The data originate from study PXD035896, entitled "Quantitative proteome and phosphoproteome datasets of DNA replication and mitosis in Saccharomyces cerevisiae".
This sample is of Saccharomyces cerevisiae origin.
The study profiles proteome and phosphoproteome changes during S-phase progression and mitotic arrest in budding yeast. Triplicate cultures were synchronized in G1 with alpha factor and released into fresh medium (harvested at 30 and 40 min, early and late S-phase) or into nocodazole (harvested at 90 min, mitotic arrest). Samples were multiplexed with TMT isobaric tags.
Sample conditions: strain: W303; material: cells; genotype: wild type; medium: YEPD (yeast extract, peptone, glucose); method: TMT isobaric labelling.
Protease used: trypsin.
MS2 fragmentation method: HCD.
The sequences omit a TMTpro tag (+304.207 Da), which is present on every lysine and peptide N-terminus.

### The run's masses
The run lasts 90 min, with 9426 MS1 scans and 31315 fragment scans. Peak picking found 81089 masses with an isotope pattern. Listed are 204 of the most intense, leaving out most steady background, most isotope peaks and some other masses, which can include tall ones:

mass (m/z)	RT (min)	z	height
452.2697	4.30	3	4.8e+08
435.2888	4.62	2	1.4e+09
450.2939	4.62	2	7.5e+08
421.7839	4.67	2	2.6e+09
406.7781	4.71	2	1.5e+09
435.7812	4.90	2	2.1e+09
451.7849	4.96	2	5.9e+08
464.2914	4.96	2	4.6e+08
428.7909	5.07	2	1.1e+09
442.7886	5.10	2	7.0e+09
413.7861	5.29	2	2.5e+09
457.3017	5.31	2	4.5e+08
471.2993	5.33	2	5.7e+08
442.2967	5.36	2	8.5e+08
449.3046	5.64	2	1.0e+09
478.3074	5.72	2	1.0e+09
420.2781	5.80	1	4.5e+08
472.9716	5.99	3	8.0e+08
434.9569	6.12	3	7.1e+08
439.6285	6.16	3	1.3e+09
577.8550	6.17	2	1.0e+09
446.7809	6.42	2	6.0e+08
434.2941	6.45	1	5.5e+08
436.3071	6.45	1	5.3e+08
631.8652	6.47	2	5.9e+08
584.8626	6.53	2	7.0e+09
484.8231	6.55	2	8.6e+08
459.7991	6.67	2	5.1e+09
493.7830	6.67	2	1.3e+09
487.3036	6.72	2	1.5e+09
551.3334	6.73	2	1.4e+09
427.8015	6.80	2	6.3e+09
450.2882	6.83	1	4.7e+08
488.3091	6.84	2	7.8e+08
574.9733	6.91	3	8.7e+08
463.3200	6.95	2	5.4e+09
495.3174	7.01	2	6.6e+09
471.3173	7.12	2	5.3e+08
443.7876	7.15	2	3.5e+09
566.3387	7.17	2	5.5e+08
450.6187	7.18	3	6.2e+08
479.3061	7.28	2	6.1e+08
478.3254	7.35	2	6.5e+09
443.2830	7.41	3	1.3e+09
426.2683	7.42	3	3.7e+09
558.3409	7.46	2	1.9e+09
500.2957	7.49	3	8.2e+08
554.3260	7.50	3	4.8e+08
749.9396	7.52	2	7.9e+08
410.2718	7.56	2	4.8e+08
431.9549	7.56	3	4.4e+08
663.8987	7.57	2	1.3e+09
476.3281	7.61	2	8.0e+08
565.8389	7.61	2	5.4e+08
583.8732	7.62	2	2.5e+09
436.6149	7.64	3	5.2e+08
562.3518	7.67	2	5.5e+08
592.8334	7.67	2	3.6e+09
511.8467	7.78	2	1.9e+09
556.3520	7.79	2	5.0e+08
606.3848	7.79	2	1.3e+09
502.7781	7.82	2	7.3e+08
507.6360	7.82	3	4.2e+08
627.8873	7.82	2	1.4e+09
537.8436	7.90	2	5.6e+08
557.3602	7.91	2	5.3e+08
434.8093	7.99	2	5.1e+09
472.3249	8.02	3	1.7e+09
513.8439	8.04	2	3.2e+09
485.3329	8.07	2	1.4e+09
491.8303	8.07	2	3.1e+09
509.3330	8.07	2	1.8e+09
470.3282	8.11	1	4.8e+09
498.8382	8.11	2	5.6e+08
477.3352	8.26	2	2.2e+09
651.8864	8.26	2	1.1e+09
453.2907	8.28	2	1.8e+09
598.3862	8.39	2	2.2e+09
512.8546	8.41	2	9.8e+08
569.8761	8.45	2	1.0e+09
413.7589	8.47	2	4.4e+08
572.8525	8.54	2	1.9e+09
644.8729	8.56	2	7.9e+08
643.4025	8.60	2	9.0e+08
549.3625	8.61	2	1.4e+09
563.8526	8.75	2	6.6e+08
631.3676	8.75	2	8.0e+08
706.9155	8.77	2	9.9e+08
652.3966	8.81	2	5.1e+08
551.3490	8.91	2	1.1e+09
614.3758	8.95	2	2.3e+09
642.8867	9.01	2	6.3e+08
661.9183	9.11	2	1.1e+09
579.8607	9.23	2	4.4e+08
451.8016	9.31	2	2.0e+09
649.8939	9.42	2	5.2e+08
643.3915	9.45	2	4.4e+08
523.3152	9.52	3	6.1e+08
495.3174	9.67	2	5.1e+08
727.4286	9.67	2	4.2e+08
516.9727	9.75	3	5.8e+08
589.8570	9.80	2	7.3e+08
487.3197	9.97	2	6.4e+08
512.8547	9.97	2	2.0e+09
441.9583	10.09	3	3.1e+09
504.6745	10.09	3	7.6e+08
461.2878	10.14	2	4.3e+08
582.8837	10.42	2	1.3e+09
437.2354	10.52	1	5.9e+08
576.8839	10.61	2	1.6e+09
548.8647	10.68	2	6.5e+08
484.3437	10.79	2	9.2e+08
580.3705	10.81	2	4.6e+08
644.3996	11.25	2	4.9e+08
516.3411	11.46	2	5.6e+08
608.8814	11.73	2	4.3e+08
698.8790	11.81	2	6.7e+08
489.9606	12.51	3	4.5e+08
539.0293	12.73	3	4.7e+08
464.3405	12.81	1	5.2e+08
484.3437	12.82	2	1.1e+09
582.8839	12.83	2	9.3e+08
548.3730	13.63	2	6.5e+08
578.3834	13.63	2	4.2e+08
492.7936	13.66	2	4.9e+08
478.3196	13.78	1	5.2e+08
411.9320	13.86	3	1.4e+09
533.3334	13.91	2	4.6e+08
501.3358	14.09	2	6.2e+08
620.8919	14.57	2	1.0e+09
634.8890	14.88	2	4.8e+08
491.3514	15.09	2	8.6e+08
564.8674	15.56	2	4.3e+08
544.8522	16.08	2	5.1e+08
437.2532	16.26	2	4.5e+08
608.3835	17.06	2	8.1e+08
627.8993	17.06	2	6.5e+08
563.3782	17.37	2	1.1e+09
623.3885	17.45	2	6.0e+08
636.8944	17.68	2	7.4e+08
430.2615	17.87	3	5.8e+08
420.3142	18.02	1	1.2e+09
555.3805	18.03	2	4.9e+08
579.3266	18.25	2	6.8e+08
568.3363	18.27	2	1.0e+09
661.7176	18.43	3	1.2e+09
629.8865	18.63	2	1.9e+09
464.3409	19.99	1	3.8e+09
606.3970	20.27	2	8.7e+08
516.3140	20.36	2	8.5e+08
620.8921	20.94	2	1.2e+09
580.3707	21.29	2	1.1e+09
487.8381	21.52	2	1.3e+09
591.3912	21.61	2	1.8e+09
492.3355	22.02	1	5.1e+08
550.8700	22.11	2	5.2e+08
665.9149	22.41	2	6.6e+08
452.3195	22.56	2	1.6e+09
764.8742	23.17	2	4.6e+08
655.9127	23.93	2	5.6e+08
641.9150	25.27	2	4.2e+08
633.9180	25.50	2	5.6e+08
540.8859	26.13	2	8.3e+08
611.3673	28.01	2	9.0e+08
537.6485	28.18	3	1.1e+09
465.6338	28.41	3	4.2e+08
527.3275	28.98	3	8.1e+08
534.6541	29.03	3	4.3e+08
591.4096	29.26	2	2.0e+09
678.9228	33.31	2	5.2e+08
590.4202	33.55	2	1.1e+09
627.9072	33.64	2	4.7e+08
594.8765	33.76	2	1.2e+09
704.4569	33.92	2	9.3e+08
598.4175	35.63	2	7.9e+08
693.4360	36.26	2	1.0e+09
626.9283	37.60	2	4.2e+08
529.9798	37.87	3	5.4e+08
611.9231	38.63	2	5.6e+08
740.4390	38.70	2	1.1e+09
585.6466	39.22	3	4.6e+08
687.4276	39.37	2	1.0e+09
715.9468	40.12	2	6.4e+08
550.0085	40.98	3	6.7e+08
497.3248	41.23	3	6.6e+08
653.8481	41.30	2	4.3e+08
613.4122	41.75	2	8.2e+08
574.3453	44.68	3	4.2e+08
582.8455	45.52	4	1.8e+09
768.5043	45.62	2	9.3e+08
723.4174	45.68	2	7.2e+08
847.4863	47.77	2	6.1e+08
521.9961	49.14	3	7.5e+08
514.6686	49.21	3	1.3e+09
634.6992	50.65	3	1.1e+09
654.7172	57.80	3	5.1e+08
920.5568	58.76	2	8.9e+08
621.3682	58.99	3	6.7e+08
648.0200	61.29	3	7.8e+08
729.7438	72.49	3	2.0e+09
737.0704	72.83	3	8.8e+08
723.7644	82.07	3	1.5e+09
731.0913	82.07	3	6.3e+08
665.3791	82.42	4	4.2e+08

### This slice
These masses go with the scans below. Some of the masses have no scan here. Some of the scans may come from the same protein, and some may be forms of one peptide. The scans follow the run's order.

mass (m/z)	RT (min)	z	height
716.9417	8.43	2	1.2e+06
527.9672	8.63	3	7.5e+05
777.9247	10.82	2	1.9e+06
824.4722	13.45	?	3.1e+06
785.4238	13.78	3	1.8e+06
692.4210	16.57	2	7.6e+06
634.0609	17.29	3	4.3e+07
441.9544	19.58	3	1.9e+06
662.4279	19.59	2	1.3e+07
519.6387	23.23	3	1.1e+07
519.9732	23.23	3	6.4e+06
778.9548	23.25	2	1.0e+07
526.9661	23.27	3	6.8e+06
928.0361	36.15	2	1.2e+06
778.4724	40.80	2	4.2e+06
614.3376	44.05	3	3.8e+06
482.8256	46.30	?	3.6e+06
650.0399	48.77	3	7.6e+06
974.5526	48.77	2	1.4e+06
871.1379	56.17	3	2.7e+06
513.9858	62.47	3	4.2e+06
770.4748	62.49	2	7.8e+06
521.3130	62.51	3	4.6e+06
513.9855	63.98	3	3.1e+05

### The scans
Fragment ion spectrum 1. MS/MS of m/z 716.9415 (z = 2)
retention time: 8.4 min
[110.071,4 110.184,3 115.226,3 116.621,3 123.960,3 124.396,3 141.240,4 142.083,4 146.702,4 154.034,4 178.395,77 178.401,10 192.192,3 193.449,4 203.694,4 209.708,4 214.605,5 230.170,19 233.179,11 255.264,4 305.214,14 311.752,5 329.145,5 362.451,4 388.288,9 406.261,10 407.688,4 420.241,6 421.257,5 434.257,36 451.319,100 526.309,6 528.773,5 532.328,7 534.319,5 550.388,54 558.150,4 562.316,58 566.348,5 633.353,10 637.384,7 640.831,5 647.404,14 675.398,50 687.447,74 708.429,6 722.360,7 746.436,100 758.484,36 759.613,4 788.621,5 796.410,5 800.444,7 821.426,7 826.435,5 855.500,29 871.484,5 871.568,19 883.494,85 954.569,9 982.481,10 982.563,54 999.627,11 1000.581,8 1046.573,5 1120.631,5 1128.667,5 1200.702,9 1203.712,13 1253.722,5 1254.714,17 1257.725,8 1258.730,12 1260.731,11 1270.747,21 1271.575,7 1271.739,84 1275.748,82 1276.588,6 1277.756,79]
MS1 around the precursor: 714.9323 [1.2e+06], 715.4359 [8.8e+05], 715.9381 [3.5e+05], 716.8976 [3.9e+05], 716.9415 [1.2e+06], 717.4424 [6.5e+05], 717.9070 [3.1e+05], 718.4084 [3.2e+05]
Assignment: EQLAHVK
Estimated confidence: 0.99
Peak annotations: 451.32: y1, 746.44: b4, 883.49: b5, 687.45: y3, 562.32: b2, 982.56: b6, 550.39: y2, 675.40: b3, 434.26: b1, 758.48: y4, 855.50: a5, 871.57: y5, 647.40: a3, 305.21: cleaved tag, 999.63: y6, 406.26: a1, 954.57: a6, 708.43: p-NH3++, 534.32: a2, 421.26: internal-LAHV, 110.07: H immonium
Probable second peptide in the scan: DAAAYADK, charge 2, m/z 716.90; its peaks: 566.35: y2, 633.35: b4, 637.38: y3, 796.41: b5, 800.44: y4, 871.48: y5, 982.48: b7

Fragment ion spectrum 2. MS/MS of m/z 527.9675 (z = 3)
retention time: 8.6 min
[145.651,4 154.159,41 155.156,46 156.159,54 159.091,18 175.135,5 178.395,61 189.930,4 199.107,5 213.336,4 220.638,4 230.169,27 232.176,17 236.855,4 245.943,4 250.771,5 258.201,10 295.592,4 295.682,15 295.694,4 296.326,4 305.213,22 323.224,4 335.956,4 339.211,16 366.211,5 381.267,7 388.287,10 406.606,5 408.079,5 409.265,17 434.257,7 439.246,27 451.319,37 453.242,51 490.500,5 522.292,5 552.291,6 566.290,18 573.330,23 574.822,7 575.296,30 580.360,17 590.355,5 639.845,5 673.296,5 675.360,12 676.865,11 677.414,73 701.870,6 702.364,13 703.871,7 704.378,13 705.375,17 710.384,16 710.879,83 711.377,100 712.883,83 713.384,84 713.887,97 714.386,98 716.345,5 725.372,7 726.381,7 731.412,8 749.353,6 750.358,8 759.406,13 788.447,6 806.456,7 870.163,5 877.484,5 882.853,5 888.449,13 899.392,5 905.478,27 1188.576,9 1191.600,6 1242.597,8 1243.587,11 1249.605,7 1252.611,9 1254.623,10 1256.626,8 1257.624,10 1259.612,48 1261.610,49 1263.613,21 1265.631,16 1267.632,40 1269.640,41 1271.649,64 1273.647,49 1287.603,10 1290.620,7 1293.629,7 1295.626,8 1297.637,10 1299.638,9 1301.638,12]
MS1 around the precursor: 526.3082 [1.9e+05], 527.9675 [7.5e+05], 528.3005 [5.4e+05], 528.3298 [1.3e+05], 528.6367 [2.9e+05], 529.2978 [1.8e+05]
Assignment: ERWEPEK
Estimated confidence: 0.99
Peak annotations: 677.41: y3, 453.24: b4++, 451.32: y1, 905.48: b4, 573.33: b2-NH3, 305.21: cleaved tag, 566.29: b6++, 159.09: W immonium, 580.36: y2, 339.21: y3++, 295.68: b2++, 759.41: b3-NH3, 888.45: b4-NH3, 434.26: b1, 574.82: y6++, 806.46: y4, 788.45: y4-H2O, 877.48: a4, 522.29: p-NH3+++, 590.36: b2

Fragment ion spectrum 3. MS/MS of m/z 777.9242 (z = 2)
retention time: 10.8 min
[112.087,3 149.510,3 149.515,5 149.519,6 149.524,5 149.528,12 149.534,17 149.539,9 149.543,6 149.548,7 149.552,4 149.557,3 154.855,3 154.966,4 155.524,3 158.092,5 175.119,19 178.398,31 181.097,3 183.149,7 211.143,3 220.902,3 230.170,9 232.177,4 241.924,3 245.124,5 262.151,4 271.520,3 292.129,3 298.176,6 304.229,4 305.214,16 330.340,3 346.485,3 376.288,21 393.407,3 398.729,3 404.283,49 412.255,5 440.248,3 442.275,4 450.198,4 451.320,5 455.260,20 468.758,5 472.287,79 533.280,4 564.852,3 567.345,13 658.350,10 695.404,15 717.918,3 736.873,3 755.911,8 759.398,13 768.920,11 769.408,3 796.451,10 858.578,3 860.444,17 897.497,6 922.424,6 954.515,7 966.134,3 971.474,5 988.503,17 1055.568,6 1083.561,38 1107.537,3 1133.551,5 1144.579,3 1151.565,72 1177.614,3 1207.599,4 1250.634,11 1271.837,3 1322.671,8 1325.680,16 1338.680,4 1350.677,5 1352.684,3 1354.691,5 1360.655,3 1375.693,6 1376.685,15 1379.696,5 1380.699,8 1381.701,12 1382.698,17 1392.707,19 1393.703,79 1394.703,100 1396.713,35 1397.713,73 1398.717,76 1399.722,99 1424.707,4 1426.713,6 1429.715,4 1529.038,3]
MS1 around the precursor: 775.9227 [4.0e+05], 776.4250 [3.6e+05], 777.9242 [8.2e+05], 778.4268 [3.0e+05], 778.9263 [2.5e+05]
Assignment: VYQTTGEPLSR
Estimated confidence: 0.99
Peak annotations: 472.29: y4, 1151.57: y10, 404.28: b1, 1083.56: b7, 376.29: a1, 455.26: y4-NH3, 175.12: y1, 860.44: y8, 988.50: y9, 305.21: cleaved tag, 695.40: b3, 759.40: y7, 567.35: b2, 768.92: p-H2O++, 796.45: b4, 658.35: y6, 954.52: b6, 897.50: b5, 1055.57: a7, 298.18: internal-PLS, 245.12: y2-NH3, 1133.55: y10-H2O, 971.47: y9-NH3, 158.09: y1-NH3, 262.15: y2, 769.41: p-NH3++, 112.09: R-NH3 immonium

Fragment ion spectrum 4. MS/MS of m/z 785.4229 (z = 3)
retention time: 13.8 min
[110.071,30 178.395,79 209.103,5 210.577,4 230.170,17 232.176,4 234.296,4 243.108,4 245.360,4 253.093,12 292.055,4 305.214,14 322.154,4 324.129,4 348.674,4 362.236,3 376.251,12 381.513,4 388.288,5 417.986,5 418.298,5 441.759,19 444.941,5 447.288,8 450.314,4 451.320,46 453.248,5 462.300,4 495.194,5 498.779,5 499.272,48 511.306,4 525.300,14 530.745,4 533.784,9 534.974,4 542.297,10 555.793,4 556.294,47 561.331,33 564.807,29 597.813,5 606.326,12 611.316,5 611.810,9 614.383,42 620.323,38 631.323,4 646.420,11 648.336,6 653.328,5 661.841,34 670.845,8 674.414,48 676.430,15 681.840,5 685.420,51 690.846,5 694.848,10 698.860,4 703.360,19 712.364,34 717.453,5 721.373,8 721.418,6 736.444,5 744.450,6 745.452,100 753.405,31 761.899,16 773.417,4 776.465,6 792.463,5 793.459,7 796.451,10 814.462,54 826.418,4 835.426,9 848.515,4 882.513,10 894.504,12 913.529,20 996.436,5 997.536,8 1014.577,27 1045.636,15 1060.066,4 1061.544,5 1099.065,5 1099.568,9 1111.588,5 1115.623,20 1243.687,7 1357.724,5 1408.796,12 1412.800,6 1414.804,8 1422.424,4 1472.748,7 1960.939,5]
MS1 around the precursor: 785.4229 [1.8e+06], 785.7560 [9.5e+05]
Assignment: AANLAHDNQTTVEAYK
Estimated confidence: 0.99
Peak annotations: 745.45: b5, 814.46: y4, 685.42: y3, 499.27: b7++, 674.41: b4, 556.29: b8++, 451.32: y1, 614.38: y2, 620.32: b9++, 712.36: b11-H2O++, 661.84: b10-H2O++, 561.33: b3, 110.07: H immonium, 1014.58: y6, 913.53: y5, 1115.62: y7, 441.76: b6++, 761.90: b12-H2O++, 305.21: cleaved tag, 253.09: internal-HD, 376.25: b1, 646.42: a4, 882.51: b6, 796.45: y4-H2O, 611.81: b9-NH3++, 835.43: b13++, 721.37: b11++, 670.85: b10++, 997.54: b7, 447.29: b2, 1243.69: y8, 1472.75: y10, 495.19: internal-HDNQ, 1111.59: b8, 209.10: internal-AH, 611.32: b9-H2O++, 1357.72: y9, 717.45: a5, 324.13: internal-AHD, 826.42: b13-H2O++, 243.11: internal-NQ

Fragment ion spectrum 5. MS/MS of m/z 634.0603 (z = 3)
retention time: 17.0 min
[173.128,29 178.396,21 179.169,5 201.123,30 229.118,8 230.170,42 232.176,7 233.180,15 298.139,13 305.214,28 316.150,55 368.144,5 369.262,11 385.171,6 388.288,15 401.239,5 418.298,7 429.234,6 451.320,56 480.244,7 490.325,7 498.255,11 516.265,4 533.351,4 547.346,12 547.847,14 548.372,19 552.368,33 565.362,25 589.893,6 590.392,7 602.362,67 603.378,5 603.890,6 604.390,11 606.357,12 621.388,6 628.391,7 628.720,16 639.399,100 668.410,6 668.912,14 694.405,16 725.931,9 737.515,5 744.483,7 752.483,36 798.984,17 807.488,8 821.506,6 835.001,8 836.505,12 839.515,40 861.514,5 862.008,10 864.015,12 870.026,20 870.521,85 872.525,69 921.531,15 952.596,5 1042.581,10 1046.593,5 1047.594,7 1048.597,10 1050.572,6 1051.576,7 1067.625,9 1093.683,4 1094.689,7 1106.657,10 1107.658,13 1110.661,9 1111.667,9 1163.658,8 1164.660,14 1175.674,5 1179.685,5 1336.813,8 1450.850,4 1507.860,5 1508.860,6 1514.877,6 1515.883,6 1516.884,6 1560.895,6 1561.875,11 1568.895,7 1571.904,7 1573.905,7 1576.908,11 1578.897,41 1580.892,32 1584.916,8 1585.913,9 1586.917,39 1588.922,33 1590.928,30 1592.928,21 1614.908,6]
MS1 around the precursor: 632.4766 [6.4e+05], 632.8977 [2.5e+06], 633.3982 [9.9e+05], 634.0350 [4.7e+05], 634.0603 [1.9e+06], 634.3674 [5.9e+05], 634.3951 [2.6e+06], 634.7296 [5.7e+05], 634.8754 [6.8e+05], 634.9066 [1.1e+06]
Assignment: KLENLENK
Estimated confidence: 0.90
Peak annotations: 451.32: y1, 305.21: cleaved tag, 565.36: y2, 694.41: y3, 921.53: y5, 547.85: b4++ 13C, 547.35: b4++, 369.26: b1++, 1163.66: y7, 807.49: y4, 490.33: b3++, 1051.58: y6 13C, 628.39: p-NH3+++, 668.41: b6++, 1050.57: y6, 603.89: b5++, 737.52: b1, 1093.68: b4

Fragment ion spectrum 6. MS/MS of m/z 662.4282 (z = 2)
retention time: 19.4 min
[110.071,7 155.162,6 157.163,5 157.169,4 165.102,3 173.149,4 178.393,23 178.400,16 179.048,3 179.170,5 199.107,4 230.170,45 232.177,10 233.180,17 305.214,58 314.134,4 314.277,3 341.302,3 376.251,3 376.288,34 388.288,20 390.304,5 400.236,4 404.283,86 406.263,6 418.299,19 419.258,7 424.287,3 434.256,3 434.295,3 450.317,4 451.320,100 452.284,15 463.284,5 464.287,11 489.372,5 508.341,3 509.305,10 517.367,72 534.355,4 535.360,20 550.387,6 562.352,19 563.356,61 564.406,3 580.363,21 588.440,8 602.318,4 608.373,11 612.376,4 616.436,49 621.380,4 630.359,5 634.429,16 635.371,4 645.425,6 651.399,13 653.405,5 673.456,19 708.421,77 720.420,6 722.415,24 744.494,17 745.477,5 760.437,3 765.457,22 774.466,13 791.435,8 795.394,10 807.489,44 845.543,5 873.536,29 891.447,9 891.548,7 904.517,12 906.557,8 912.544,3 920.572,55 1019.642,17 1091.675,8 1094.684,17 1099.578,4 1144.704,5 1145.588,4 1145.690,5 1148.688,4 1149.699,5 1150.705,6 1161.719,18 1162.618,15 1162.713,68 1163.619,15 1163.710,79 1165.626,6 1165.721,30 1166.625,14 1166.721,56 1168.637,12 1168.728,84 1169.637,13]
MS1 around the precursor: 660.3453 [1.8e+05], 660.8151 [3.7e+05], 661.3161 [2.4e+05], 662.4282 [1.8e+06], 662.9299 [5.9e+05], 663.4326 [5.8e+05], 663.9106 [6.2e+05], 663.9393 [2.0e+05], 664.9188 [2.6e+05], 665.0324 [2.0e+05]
Assignment: VLVGAEK
Estimated confidence: 0.99
Peak annotations: 451.32: y1, 404.28: b1, 708.42: y4, 517.37: b2, 305.21: cleaved tag, 920.57: y6, 616.44: b3, 807.49: y5, 376.29: a1, 873.54: b6, 580.36: y2, 673.46: b4, 562.35: y2-H2O, 744.49: b5, 651.40: y3, 588.44: a3, 489.37: a2, 845.54: a6, 434.30: y1-NH3

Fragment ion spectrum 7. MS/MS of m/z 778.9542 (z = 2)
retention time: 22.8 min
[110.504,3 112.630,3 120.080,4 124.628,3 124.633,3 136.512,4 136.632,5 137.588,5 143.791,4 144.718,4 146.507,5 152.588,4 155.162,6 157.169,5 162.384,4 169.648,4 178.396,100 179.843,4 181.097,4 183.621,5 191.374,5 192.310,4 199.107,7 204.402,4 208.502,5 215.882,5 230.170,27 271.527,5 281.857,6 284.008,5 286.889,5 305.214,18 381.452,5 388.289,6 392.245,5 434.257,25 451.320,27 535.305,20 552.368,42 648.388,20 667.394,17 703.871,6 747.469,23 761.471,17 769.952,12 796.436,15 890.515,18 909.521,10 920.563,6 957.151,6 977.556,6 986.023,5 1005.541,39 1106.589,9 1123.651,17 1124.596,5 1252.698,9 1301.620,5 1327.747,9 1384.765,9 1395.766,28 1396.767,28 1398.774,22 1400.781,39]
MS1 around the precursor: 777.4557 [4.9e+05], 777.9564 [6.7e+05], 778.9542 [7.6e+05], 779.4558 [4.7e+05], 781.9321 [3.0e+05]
Assignment: ETLLEDTK
Estimated confidence: 0.99
Peak annotations: 552.37: y2, 1005.54: b6, 451.32: y1, 434.26: b1, 535.31: b2, 648.39: b3, 890.52: b5, 305.21: cleaved tag, 667.39: y3, 761.47: b4, 1123.65: y7, 796.44: y4, 769.95: p-H2O++, 909.52: y5, 1106.59: b7

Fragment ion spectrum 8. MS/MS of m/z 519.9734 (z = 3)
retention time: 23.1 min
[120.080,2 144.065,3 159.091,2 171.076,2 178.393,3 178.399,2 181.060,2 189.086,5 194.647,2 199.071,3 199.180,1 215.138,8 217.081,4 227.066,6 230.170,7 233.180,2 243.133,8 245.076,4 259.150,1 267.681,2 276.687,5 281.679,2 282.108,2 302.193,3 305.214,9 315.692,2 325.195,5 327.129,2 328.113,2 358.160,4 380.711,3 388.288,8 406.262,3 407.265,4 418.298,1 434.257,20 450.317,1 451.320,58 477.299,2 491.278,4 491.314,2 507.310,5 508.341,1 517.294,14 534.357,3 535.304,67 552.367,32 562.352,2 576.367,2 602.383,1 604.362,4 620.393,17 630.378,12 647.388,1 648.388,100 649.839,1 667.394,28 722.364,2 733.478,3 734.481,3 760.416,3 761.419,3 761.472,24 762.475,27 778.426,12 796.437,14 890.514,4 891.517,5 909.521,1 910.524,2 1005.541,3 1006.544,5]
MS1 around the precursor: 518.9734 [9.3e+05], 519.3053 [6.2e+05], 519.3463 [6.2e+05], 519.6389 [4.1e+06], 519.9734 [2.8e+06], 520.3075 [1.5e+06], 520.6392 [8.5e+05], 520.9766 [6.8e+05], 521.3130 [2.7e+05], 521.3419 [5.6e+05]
Assignment: ETLLEDTK via the M+1 peak
Estimated confidence: 0.99
Peak annotations: 648.39: b3, 535.30: b2, 451.32: y1, 552.37: y2, 667.39: y3, 762.48: b4 13C, 761.47: b4, 434.26: b1, 620.39: a3, 517.29: b2-H2O, 796.44: y4, 778.43: y4-H2O, 630.38: b3-H2O, 305.21: cleaved tag, 243.13: internal-LE, 215.14: internal-TL, 227.07: internal-ED-H2O, 891.52: y5-H2O, 507.31: a2, 276.69: y2++, 189.09: internal-DT-CO, 1006.54: b6 13C, 325.20: y3-H2O++, 217.08: internal-DT, 245.08: internal-ED, 890.51: b5, 358.16: internal-LED, 406.26: a1, 734.48: a4 13C, 733.48: a4, 199.07: internal-DT-H2O, 534.36: y2-H2O, 1005.54: b6, 267.68: y2-H2O++, 910.52: y5 13C, 909.52: y5

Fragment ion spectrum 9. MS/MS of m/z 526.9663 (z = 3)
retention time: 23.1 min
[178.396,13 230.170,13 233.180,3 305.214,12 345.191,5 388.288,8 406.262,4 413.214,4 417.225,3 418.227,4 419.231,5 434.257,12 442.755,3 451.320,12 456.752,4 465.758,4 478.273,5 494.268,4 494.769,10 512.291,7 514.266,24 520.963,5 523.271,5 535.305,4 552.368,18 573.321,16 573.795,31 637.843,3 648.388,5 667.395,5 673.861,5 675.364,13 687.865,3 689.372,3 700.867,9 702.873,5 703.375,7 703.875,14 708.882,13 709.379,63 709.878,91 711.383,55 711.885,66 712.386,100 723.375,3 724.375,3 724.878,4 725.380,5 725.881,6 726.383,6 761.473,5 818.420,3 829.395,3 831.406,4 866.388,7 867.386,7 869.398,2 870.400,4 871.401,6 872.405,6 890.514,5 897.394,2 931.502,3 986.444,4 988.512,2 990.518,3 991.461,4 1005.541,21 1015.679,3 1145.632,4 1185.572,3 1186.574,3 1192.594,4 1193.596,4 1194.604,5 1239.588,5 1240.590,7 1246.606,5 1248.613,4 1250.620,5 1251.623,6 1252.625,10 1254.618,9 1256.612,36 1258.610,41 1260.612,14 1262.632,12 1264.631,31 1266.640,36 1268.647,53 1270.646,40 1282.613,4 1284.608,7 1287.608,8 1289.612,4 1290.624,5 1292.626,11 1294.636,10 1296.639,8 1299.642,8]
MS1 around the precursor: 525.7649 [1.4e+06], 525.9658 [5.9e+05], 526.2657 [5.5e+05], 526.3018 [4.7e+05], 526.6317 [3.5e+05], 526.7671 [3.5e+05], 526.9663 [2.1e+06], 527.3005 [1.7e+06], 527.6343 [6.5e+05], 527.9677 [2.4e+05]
Assignment: ETLLEDTK with a sodium ion in place of a proton (+21.982 Da) (unlocalised)
Estimated confidence: 0.40
Peak annotations: 552.37: y2, 573.32: y7++, 434.26: b1, 451.32: y1, 305.21: cleaved tag, 890.51: b5, 761.47: b4, 345.19: y3++, 648.39: b3, 520.96: p-H2O+++, 535.31: b2, 1145.63: y7, 406.26: a1, 818.42: y4, 689.37: y3, 931.50: y5

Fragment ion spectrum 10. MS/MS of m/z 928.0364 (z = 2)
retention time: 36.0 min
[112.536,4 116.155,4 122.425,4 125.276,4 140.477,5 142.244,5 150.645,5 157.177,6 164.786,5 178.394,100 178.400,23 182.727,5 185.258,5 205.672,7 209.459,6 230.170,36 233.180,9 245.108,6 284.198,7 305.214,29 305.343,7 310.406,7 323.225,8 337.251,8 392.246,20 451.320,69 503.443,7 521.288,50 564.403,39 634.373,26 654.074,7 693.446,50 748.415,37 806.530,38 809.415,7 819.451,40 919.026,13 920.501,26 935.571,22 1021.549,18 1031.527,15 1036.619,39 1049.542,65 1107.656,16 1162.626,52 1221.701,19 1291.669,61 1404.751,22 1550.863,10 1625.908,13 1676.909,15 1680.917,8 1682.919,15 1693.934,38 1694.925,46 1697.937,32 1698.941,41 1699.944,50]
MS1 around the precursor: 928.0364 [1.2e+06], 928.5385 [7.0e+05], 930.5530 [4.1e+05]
Assignment: SELNATEIELK
Estimated confidence: 0.99
Peak annotations: 451.32: y1, 1049.54: b7, 1291.67: b9, 1162.63: b8, 693.45: y3, 521.29: b2, 819.45: b5, 1036.62: y6, 564.40: y2, 806.53: y4, 748.42: b4, 305.21: cleaved tag, 920.50: b6, 634.37: b3, 1404.75: b10, 935.57: y5, 392.25: b1, 1221.70: y8, 1021.55: a7, 1107.66: y7, 1031.53: b7-H2O, 919.03: p-H2O++

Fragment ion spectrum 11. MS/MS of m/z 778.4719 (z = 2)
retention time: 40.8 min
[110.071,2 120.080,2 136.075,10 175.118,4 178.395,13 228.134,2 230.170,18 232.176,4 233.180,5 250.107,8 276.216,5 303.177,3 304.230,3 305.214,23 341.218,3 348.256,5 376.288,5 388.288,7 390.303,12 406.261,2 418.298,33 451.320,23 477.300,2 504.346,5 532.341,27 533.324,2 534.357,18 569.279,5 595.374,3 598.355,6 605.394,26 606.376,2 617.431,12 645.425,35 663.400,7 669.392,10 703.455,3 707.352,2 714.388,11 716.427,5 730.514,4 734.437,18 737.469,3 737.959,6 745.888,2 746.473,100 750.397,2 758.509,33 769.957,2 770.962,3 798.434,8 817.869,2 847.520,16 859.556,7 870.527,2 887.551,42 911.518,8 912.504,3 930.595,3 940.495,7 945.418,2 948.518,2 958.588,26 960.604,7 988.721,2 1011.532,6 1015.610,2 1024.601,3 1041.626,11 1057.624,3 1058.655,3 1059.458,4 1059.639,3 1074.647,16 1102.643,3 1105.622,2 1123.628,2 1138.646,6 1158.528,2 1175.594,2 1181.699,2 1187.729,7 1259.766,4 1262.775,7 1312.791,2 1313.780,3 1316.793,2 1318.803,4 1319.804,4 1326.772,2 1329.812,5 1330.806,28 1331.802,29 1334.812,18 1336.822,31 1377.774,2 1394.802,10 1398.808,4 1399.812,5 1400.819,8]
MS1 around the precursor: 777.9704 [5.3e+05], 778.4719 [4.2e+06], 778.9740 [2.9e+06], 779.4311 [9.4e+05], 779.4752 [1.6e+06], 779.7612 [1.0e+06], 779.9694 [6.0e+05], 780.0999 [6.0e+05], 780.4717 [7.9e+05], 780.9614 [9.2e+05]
Assignment: LNLLEAM[Oxidation]K
Estimated confidence: 0.99
Peak annotations: 746.47: p-CH4SO++, 887.55: b5, 645.43: b3, 418.30: b1, 758.51: b4, 532.34: b2, 958.59: b6, 605.39: y3-CH4SO, 451.32: y1, 305.21: cleaved tag, 734.44: y4-CH4SO, 534.36: y2-CH4SO, 1074.65: y7-CH4SO, 847.52: y5-CH4SO, 617.43: a3, 390.30: a1, 1041.63: b7-CH4SO, 669.39: y3, 798.43: y4, 911.52: y5, 960.60: y6-CH4SO, 859.56: a5, 1138.65: y7, 598.36: y2, 504.35: a2, 730.51: a4, 1024.60: y6, 341.22: internal-NLL, 930.60: a6, 1105.62: b7, 769.96: p-NH3++, 870.53: b5-NH3

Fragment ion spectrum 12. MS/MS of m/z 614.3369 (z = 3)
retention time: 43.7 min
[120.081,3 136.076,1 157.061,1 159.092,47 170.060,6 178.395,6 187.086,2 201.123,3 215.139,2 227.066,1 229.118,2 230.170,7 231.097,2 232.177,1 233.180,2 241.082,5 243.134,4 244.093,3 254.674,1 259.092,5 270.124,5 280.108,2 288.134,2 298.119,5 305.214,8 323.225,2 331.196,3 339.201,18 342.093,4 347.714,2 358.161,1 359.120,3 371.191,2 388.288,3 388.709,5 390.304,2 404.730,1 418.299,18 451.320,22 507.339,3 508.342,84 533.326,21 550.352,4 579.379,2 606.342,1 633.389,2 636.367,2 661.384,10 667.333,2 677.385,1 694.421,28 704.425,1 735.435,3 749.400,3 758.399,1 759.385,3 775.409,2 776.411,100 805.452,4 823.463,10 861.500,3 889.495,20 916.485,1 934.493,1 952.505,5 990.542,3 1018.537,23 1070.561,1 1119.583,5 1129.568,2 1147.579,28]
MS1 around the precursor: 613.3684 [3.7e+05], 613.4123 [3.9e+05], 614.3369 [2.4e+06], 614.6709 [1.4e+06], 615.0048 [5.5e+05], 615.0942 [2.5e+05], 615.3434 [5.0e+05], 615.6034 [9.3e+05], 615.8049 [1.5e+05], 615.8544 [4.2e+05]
Assignment: LDQDLEEWGK
Estimated confidence: 0.99
Peak annotations: 776.41: b4, 508.34: y2, 159.09: W immonium, 694.42: y3, 1147.58: b7, 1018.54: b6, 451.32: y1, 533.33: b2, 889.50: b5, 339.20: y3-NH3++, 418.30: b1, 661.38: b3, 823.46: y4, 305.21: cleaved tag, 259.09: internal-EE, 241.08: internal-EE-H2O, 1119.58: a7, 952.51: y5, 243.13: internal-LE, 805.45: y4-H2O, 244.09: internal-DQ, 861.50: a5, 201.12: internal-DL-CO, 990.54: a6, 359.12: internal-DQD, 759.39: b4-NH3, 390.30: a1, 347.71: y3++, 231.10: internal-EE-CO, 215.14: internal-LE-CO, 1129.57: b7-H2O, 229.12: internal-DL, 633.39: a3, 758.40: b4-H2O, 254.67: y2++, 934.49: y5-H2O, 358.16: internal-DLE

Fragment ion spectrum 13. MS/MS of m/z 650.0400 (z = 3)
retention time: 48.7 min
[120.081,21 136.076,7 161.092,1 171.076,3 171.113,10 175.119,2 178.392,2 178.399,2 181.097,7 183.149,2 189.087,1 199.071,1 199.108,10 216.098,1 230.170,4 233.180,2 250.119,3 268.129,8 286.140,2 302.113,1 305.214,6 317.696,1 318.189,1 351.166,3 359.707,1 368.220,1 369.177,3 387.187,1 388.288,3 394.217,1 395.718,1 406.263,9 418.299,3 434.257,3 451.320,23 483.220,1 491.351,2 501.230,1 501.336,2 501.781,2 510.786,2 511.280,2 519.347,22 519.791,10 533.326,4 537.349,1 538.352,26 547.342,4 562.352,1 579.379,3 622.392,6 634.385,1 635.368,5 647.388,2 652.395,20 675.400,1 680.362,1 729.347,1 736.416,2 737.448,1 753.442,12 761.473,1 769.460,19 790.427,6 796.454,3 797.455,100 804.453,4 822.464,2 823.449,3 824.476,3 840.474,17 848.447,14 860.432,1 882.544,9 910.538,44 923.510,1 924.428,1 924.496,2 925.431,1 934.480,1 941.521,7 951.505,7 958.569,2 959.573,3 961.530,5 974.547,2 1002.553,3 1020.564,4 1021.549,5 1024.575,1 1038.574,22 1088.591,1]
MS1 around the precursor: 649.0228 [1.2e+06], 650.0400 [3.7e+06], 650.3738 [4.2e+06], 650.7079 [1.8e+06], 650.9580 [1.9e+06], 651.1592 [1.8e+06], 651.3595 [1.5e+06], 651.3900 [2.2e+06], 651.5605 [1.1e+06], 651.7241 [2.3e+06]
Assignment: TLMFIPTSTNSK
Estimated confidence: 0.99
Peak annotations: 797.46: b4, 910.54: b5, 538.35: y2, 451.32: y1, 1038.57: y7, 519.35: b2, 120.08: F immonium, 652.40: y3, 769.46: a4, 840.47: y5, 753.44: y4, 171.11: internal-PT-CO, 519.79: y7++, 199.11: internal-PT, 406.26: b1, 882.54: a5, 268.13: internal-PTS-H2O, 941.52: y6, 181.10: internal-PT-H2O, 622.39: a3, 305.21: cleaved tag, 1021.55: y7-NH3, 635.37: y3-NH3, 1020.56: y7-H2O, 823.45: y5-NH3, 171.08: internal-TS-H2O, 924.50: y6-NH3, 736.42: y4-NH3, 286.14: internal-PTS, 822.46: y5-H2O, 510.79: y7-H2O++, 501.34: b2-H2O, 491.35: a2, 511.28: y7-NH3++, 368.22: y4-H2O++, 317.70: y3-H2O++, 216.10: internal-TN, 189.09: internal-TS, 501.23: internal-PTSTN, 923.51: y6-H2O, 318.19: y3-NH3++, 634.39: y3-H2O, 161.09: internal-TS-CO, 387.19: internal-PTST
Probable second peptide in the scan: EIWDLYSSAQK, charge 3, m/z 650.03; its peaks: 547.34: b2, 579.38: y2, 737.45: y4, 824.48: y5, 848.45: b4, 961.53: b5

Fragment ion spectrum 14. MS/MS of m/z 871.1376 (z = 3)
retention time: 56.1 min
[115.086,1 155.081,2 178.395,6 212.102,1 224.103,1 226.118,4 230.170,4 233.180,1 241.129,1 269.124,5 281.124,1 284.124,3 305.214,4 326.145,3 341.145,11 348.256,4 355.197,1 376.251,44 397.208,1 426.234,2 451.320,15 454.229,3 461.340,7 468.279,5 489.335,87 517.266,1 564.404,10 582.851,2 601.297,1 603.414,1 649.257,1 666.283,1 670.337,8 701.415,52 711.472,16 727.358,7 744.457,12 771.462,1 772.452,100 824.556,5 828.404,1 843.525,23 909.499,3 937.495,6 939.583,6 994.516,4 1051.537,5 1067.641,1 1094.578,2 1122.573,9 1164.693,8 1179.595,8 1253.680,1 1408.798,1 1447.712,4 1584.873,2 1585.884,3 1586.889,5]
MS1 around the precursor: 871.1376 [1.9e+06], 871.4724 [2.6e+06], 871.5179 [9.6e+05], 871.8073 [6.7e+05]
Assignment: YSDGPLGGAGPGNPQDIFIK
Estimated confidence: 0.99
Peak annotations: 711.47: y3, 451.32: y1, 341.15: internal-PQD, 564.40: y2, 1122.57: b9, 1164.69: y7, 1179.60: b10, 670.34: b3, 727.36: b4, 937.50: b6, 939.58: y5, 1051.54: b8, 269.12: internal-PGN, 468.28: b1, 824.56: y4, 1447.71: b13, 305.21: cleaved tag, 226.12: internal-AGP, 994.52: b7, 909.50: a6, 326.15: internal-GPGN, 454.23: internal-PQDI, 1094.58: a9, 582.85: y7++, 1067.64: y6, 212.10: internal-GPG, 601.30: internal-PQDIF

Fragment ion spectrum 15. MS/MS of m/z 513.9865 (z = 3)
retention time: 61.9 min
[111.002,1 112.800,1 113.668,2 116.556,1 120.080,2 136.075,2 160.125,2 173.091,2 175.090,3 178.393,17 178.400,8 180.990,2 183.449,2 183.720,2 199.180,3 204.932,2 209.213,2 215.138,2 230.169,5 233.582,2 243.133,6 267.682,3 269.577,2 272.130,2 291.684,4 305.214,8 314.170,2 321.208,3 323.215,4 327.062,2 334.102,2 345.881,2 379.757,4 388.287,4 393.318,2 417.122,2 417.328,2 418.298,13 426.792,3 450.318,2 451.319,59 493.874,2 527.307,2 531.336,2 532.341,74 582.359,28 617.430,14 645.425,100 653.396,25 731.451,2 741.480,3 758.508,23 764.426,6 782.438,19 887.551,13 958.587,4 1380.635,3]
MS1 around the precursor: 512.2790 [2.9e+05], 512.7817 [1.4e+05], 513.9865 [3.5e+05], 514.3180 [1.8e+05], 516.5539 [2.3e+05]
Against scan 11, this peptide measures about 15.99 Da lighter. Recurring here: that scan's b1, b2, b3, b4, b5, b6 and y1. Moved by the same mass: that scan's y2 to 582.36, y3 to 653.40, y4 to 782.44.
Assignment: LNLLEAMK
Estimated confidence: 0.99
Peak annotations: 645.43: b3, 532.34: b2, 451.32: y1, 582.36: y2, 653.40: y3, 758.51: b4, 782.44: y4, 617.43: a3, 887.55: b5, 418.30: b1, 305.21: cleaved tag, 764.43: y4-H2O, 243.13: internal-LE, 958.59: b6, 291.68: y2++, 741.48: b4-NH3, 215.14: internal-LE-CO, 314.17: internal-LEA

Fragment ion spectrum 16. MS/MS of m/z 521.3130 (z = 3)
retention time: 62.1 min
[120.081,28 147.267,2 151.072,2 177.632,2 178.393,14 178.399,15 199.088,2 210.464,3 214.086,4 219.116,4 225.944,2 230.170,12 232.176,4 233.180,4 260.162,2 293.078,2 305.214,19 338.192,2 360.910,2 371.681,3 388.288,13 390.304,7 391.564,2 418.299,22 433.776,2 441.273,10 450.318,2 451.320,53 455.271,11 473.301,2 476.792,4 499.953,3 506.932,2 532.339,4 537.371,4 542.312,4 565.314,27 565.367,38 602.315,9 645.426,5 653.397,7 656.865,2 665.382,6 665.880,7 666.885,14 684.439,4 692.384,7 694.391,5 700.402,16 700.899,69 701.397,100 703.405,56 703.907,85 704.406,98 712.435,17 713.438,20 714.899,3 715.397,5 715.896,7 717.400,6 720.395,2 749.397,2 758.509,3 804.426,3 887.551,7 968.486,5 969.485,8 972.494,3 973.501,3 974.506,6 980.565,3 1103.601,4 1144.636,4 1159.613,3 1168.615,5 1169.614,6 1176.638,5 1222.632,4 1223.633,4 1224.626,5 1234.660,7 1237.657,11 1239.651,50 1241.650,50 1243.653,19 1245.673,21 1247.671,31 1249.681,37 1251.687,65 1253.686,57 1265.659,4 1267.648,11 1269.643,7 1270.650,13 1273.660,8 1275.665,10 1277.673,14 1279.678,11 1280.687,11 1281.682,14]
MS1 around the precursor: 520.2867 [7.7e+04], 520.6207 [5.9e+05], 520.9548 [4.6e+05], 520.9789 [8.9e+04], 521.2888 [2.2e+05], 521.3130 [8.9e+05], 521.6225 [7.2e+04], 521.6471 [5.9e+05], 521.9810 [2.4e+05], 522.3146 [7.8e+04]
Assignment: LNLLEAMK with a sodium ion in place of a proton (+21.982 Da) (unlocalised)
Estimated confidence: 0.40
Peak annotations: 451.32: y1, 418.30: b1, 305.21: cleaved tag, 390.30: a1, 653.40: y3, 645.43: b3, 532.34: b2, 1144.64: y7, 758.51: b4, 804.43: y4, 980.57: b6

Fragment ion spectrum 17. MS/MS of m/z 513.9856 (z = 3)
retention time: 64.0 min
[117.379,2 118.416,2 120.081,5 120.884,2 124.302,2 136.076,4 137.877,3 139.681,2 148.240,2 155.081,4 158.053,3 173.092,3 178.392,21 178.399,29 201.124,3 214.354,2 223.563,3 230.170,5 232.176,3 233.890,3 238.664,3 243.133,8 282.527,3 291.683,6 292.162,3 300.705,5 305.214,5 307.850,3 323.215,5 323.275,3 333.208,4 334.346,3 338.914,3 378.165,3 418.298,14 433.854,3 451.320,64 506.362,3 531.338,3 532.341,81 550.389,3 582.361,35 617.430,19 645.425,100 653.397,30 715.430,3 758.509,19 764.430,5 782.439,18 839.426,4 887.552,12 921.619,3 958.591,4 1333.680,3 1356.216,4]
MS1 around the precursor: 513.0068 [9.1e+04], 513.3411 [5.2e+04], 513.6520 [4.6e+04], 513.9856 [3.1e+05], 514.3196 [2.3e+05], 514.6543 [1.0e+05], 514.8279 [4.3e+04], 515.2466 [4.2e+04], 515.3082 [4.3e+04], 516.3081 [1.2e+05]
The same precursor as scan 15, but 2 min later. Recurring here: that scan's b4, b5, b6, y1, y2, y2++, y3 and y4.
Assignment: LNLLEAMK
Estimated confidence: 0.99
Peak annotations: 645.43: b3, 532.34: b2, 451.32: y1, 582.36: y2, 653.40: y3, 617.43: a3, 758.51: b4, 782.44: y4, 418.30: b1, 887.55: b5, 243.13: internal-LE, 291.68: y2++, 305.21: cleaved tag, 764.43: y4-H2O, 958.59: b6

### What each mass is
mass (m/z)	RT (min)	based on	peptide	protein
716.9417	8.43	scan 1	EQLAHVK	STF1
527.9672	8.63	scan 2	ERWEPEK	EIS1
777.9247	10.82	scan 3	VYQTTGEPLSR	EIS1
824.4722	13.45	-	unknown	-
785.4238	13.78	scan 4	AANLAHDNQTTVEAYK	EIS1
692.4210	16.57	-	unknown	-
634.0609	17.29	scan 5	KLENLENK	STF1
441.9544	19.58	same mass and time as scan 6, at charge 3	VLVGAEK	EIS1
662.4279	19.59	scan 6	VLVGAEK	EIS1
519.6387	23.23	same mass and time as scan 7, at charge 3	ETLLEDTK	EIS1
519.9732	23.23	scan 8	ETLLEDTK via the M+1 peak	EIS1
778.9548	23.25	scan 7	ETLLEDTK	EIS1
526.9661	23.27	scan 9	ETLLEDTK plus a sodium ion in place of a proton (+21.982 Da), site not determined (only a guess)	EIS1, if the peptide is right
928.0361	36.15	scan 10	SELNATEIELK	EIS1
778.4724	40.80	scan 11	LNLLEAM[Oxidation]K	EIS1
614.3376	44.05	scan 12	LDQDLEEWGK	EIS1
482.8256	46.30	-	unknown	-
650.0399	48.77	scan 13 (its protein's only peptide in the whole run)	TLMFIPTSTNSK	LEO1 (rests on one peptide)
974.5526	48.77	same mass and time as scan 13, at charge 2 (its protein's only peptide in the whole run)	TLMFIPTSTNSK	LEO1 (rests on one peptide)
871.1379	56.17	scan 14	YSDGPLGGAGPGNPQDIFIK	STF1
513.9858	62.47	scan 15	LNLLEAMK	EIS1
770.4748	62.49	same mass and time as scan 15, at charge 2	LNLLEAMK	EIS1
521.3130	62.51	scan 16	LNLLEAMK, carrying a sodium ion in place of a proton (+21.982 Da) at an undetermined site (only a guess)	EIS1, if the peptide is right
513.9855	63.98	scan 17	LNLLEAMK	EIS1

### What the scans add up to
- Scans 1, 5 and 14: 3 peptides of F(1)-ATPase inhibitor STF1, mitochondrial (STF1, P01098). These scans cover residues 23-42, 58-64 and 73-80 of its 86 residues.
- Scans 2, 3, 4, 6, 7, 8, 10, 11, 12, 15 and 17: 8 peptides of Eisosome protein 1 (EIS1, Q05050). These scans cover residues 47-57, 91-106, 210-216, 224-230, 487-494, 515-524, 656-666 and 670-677 of its 843 residues. Scans 9 and 16 may belong here too.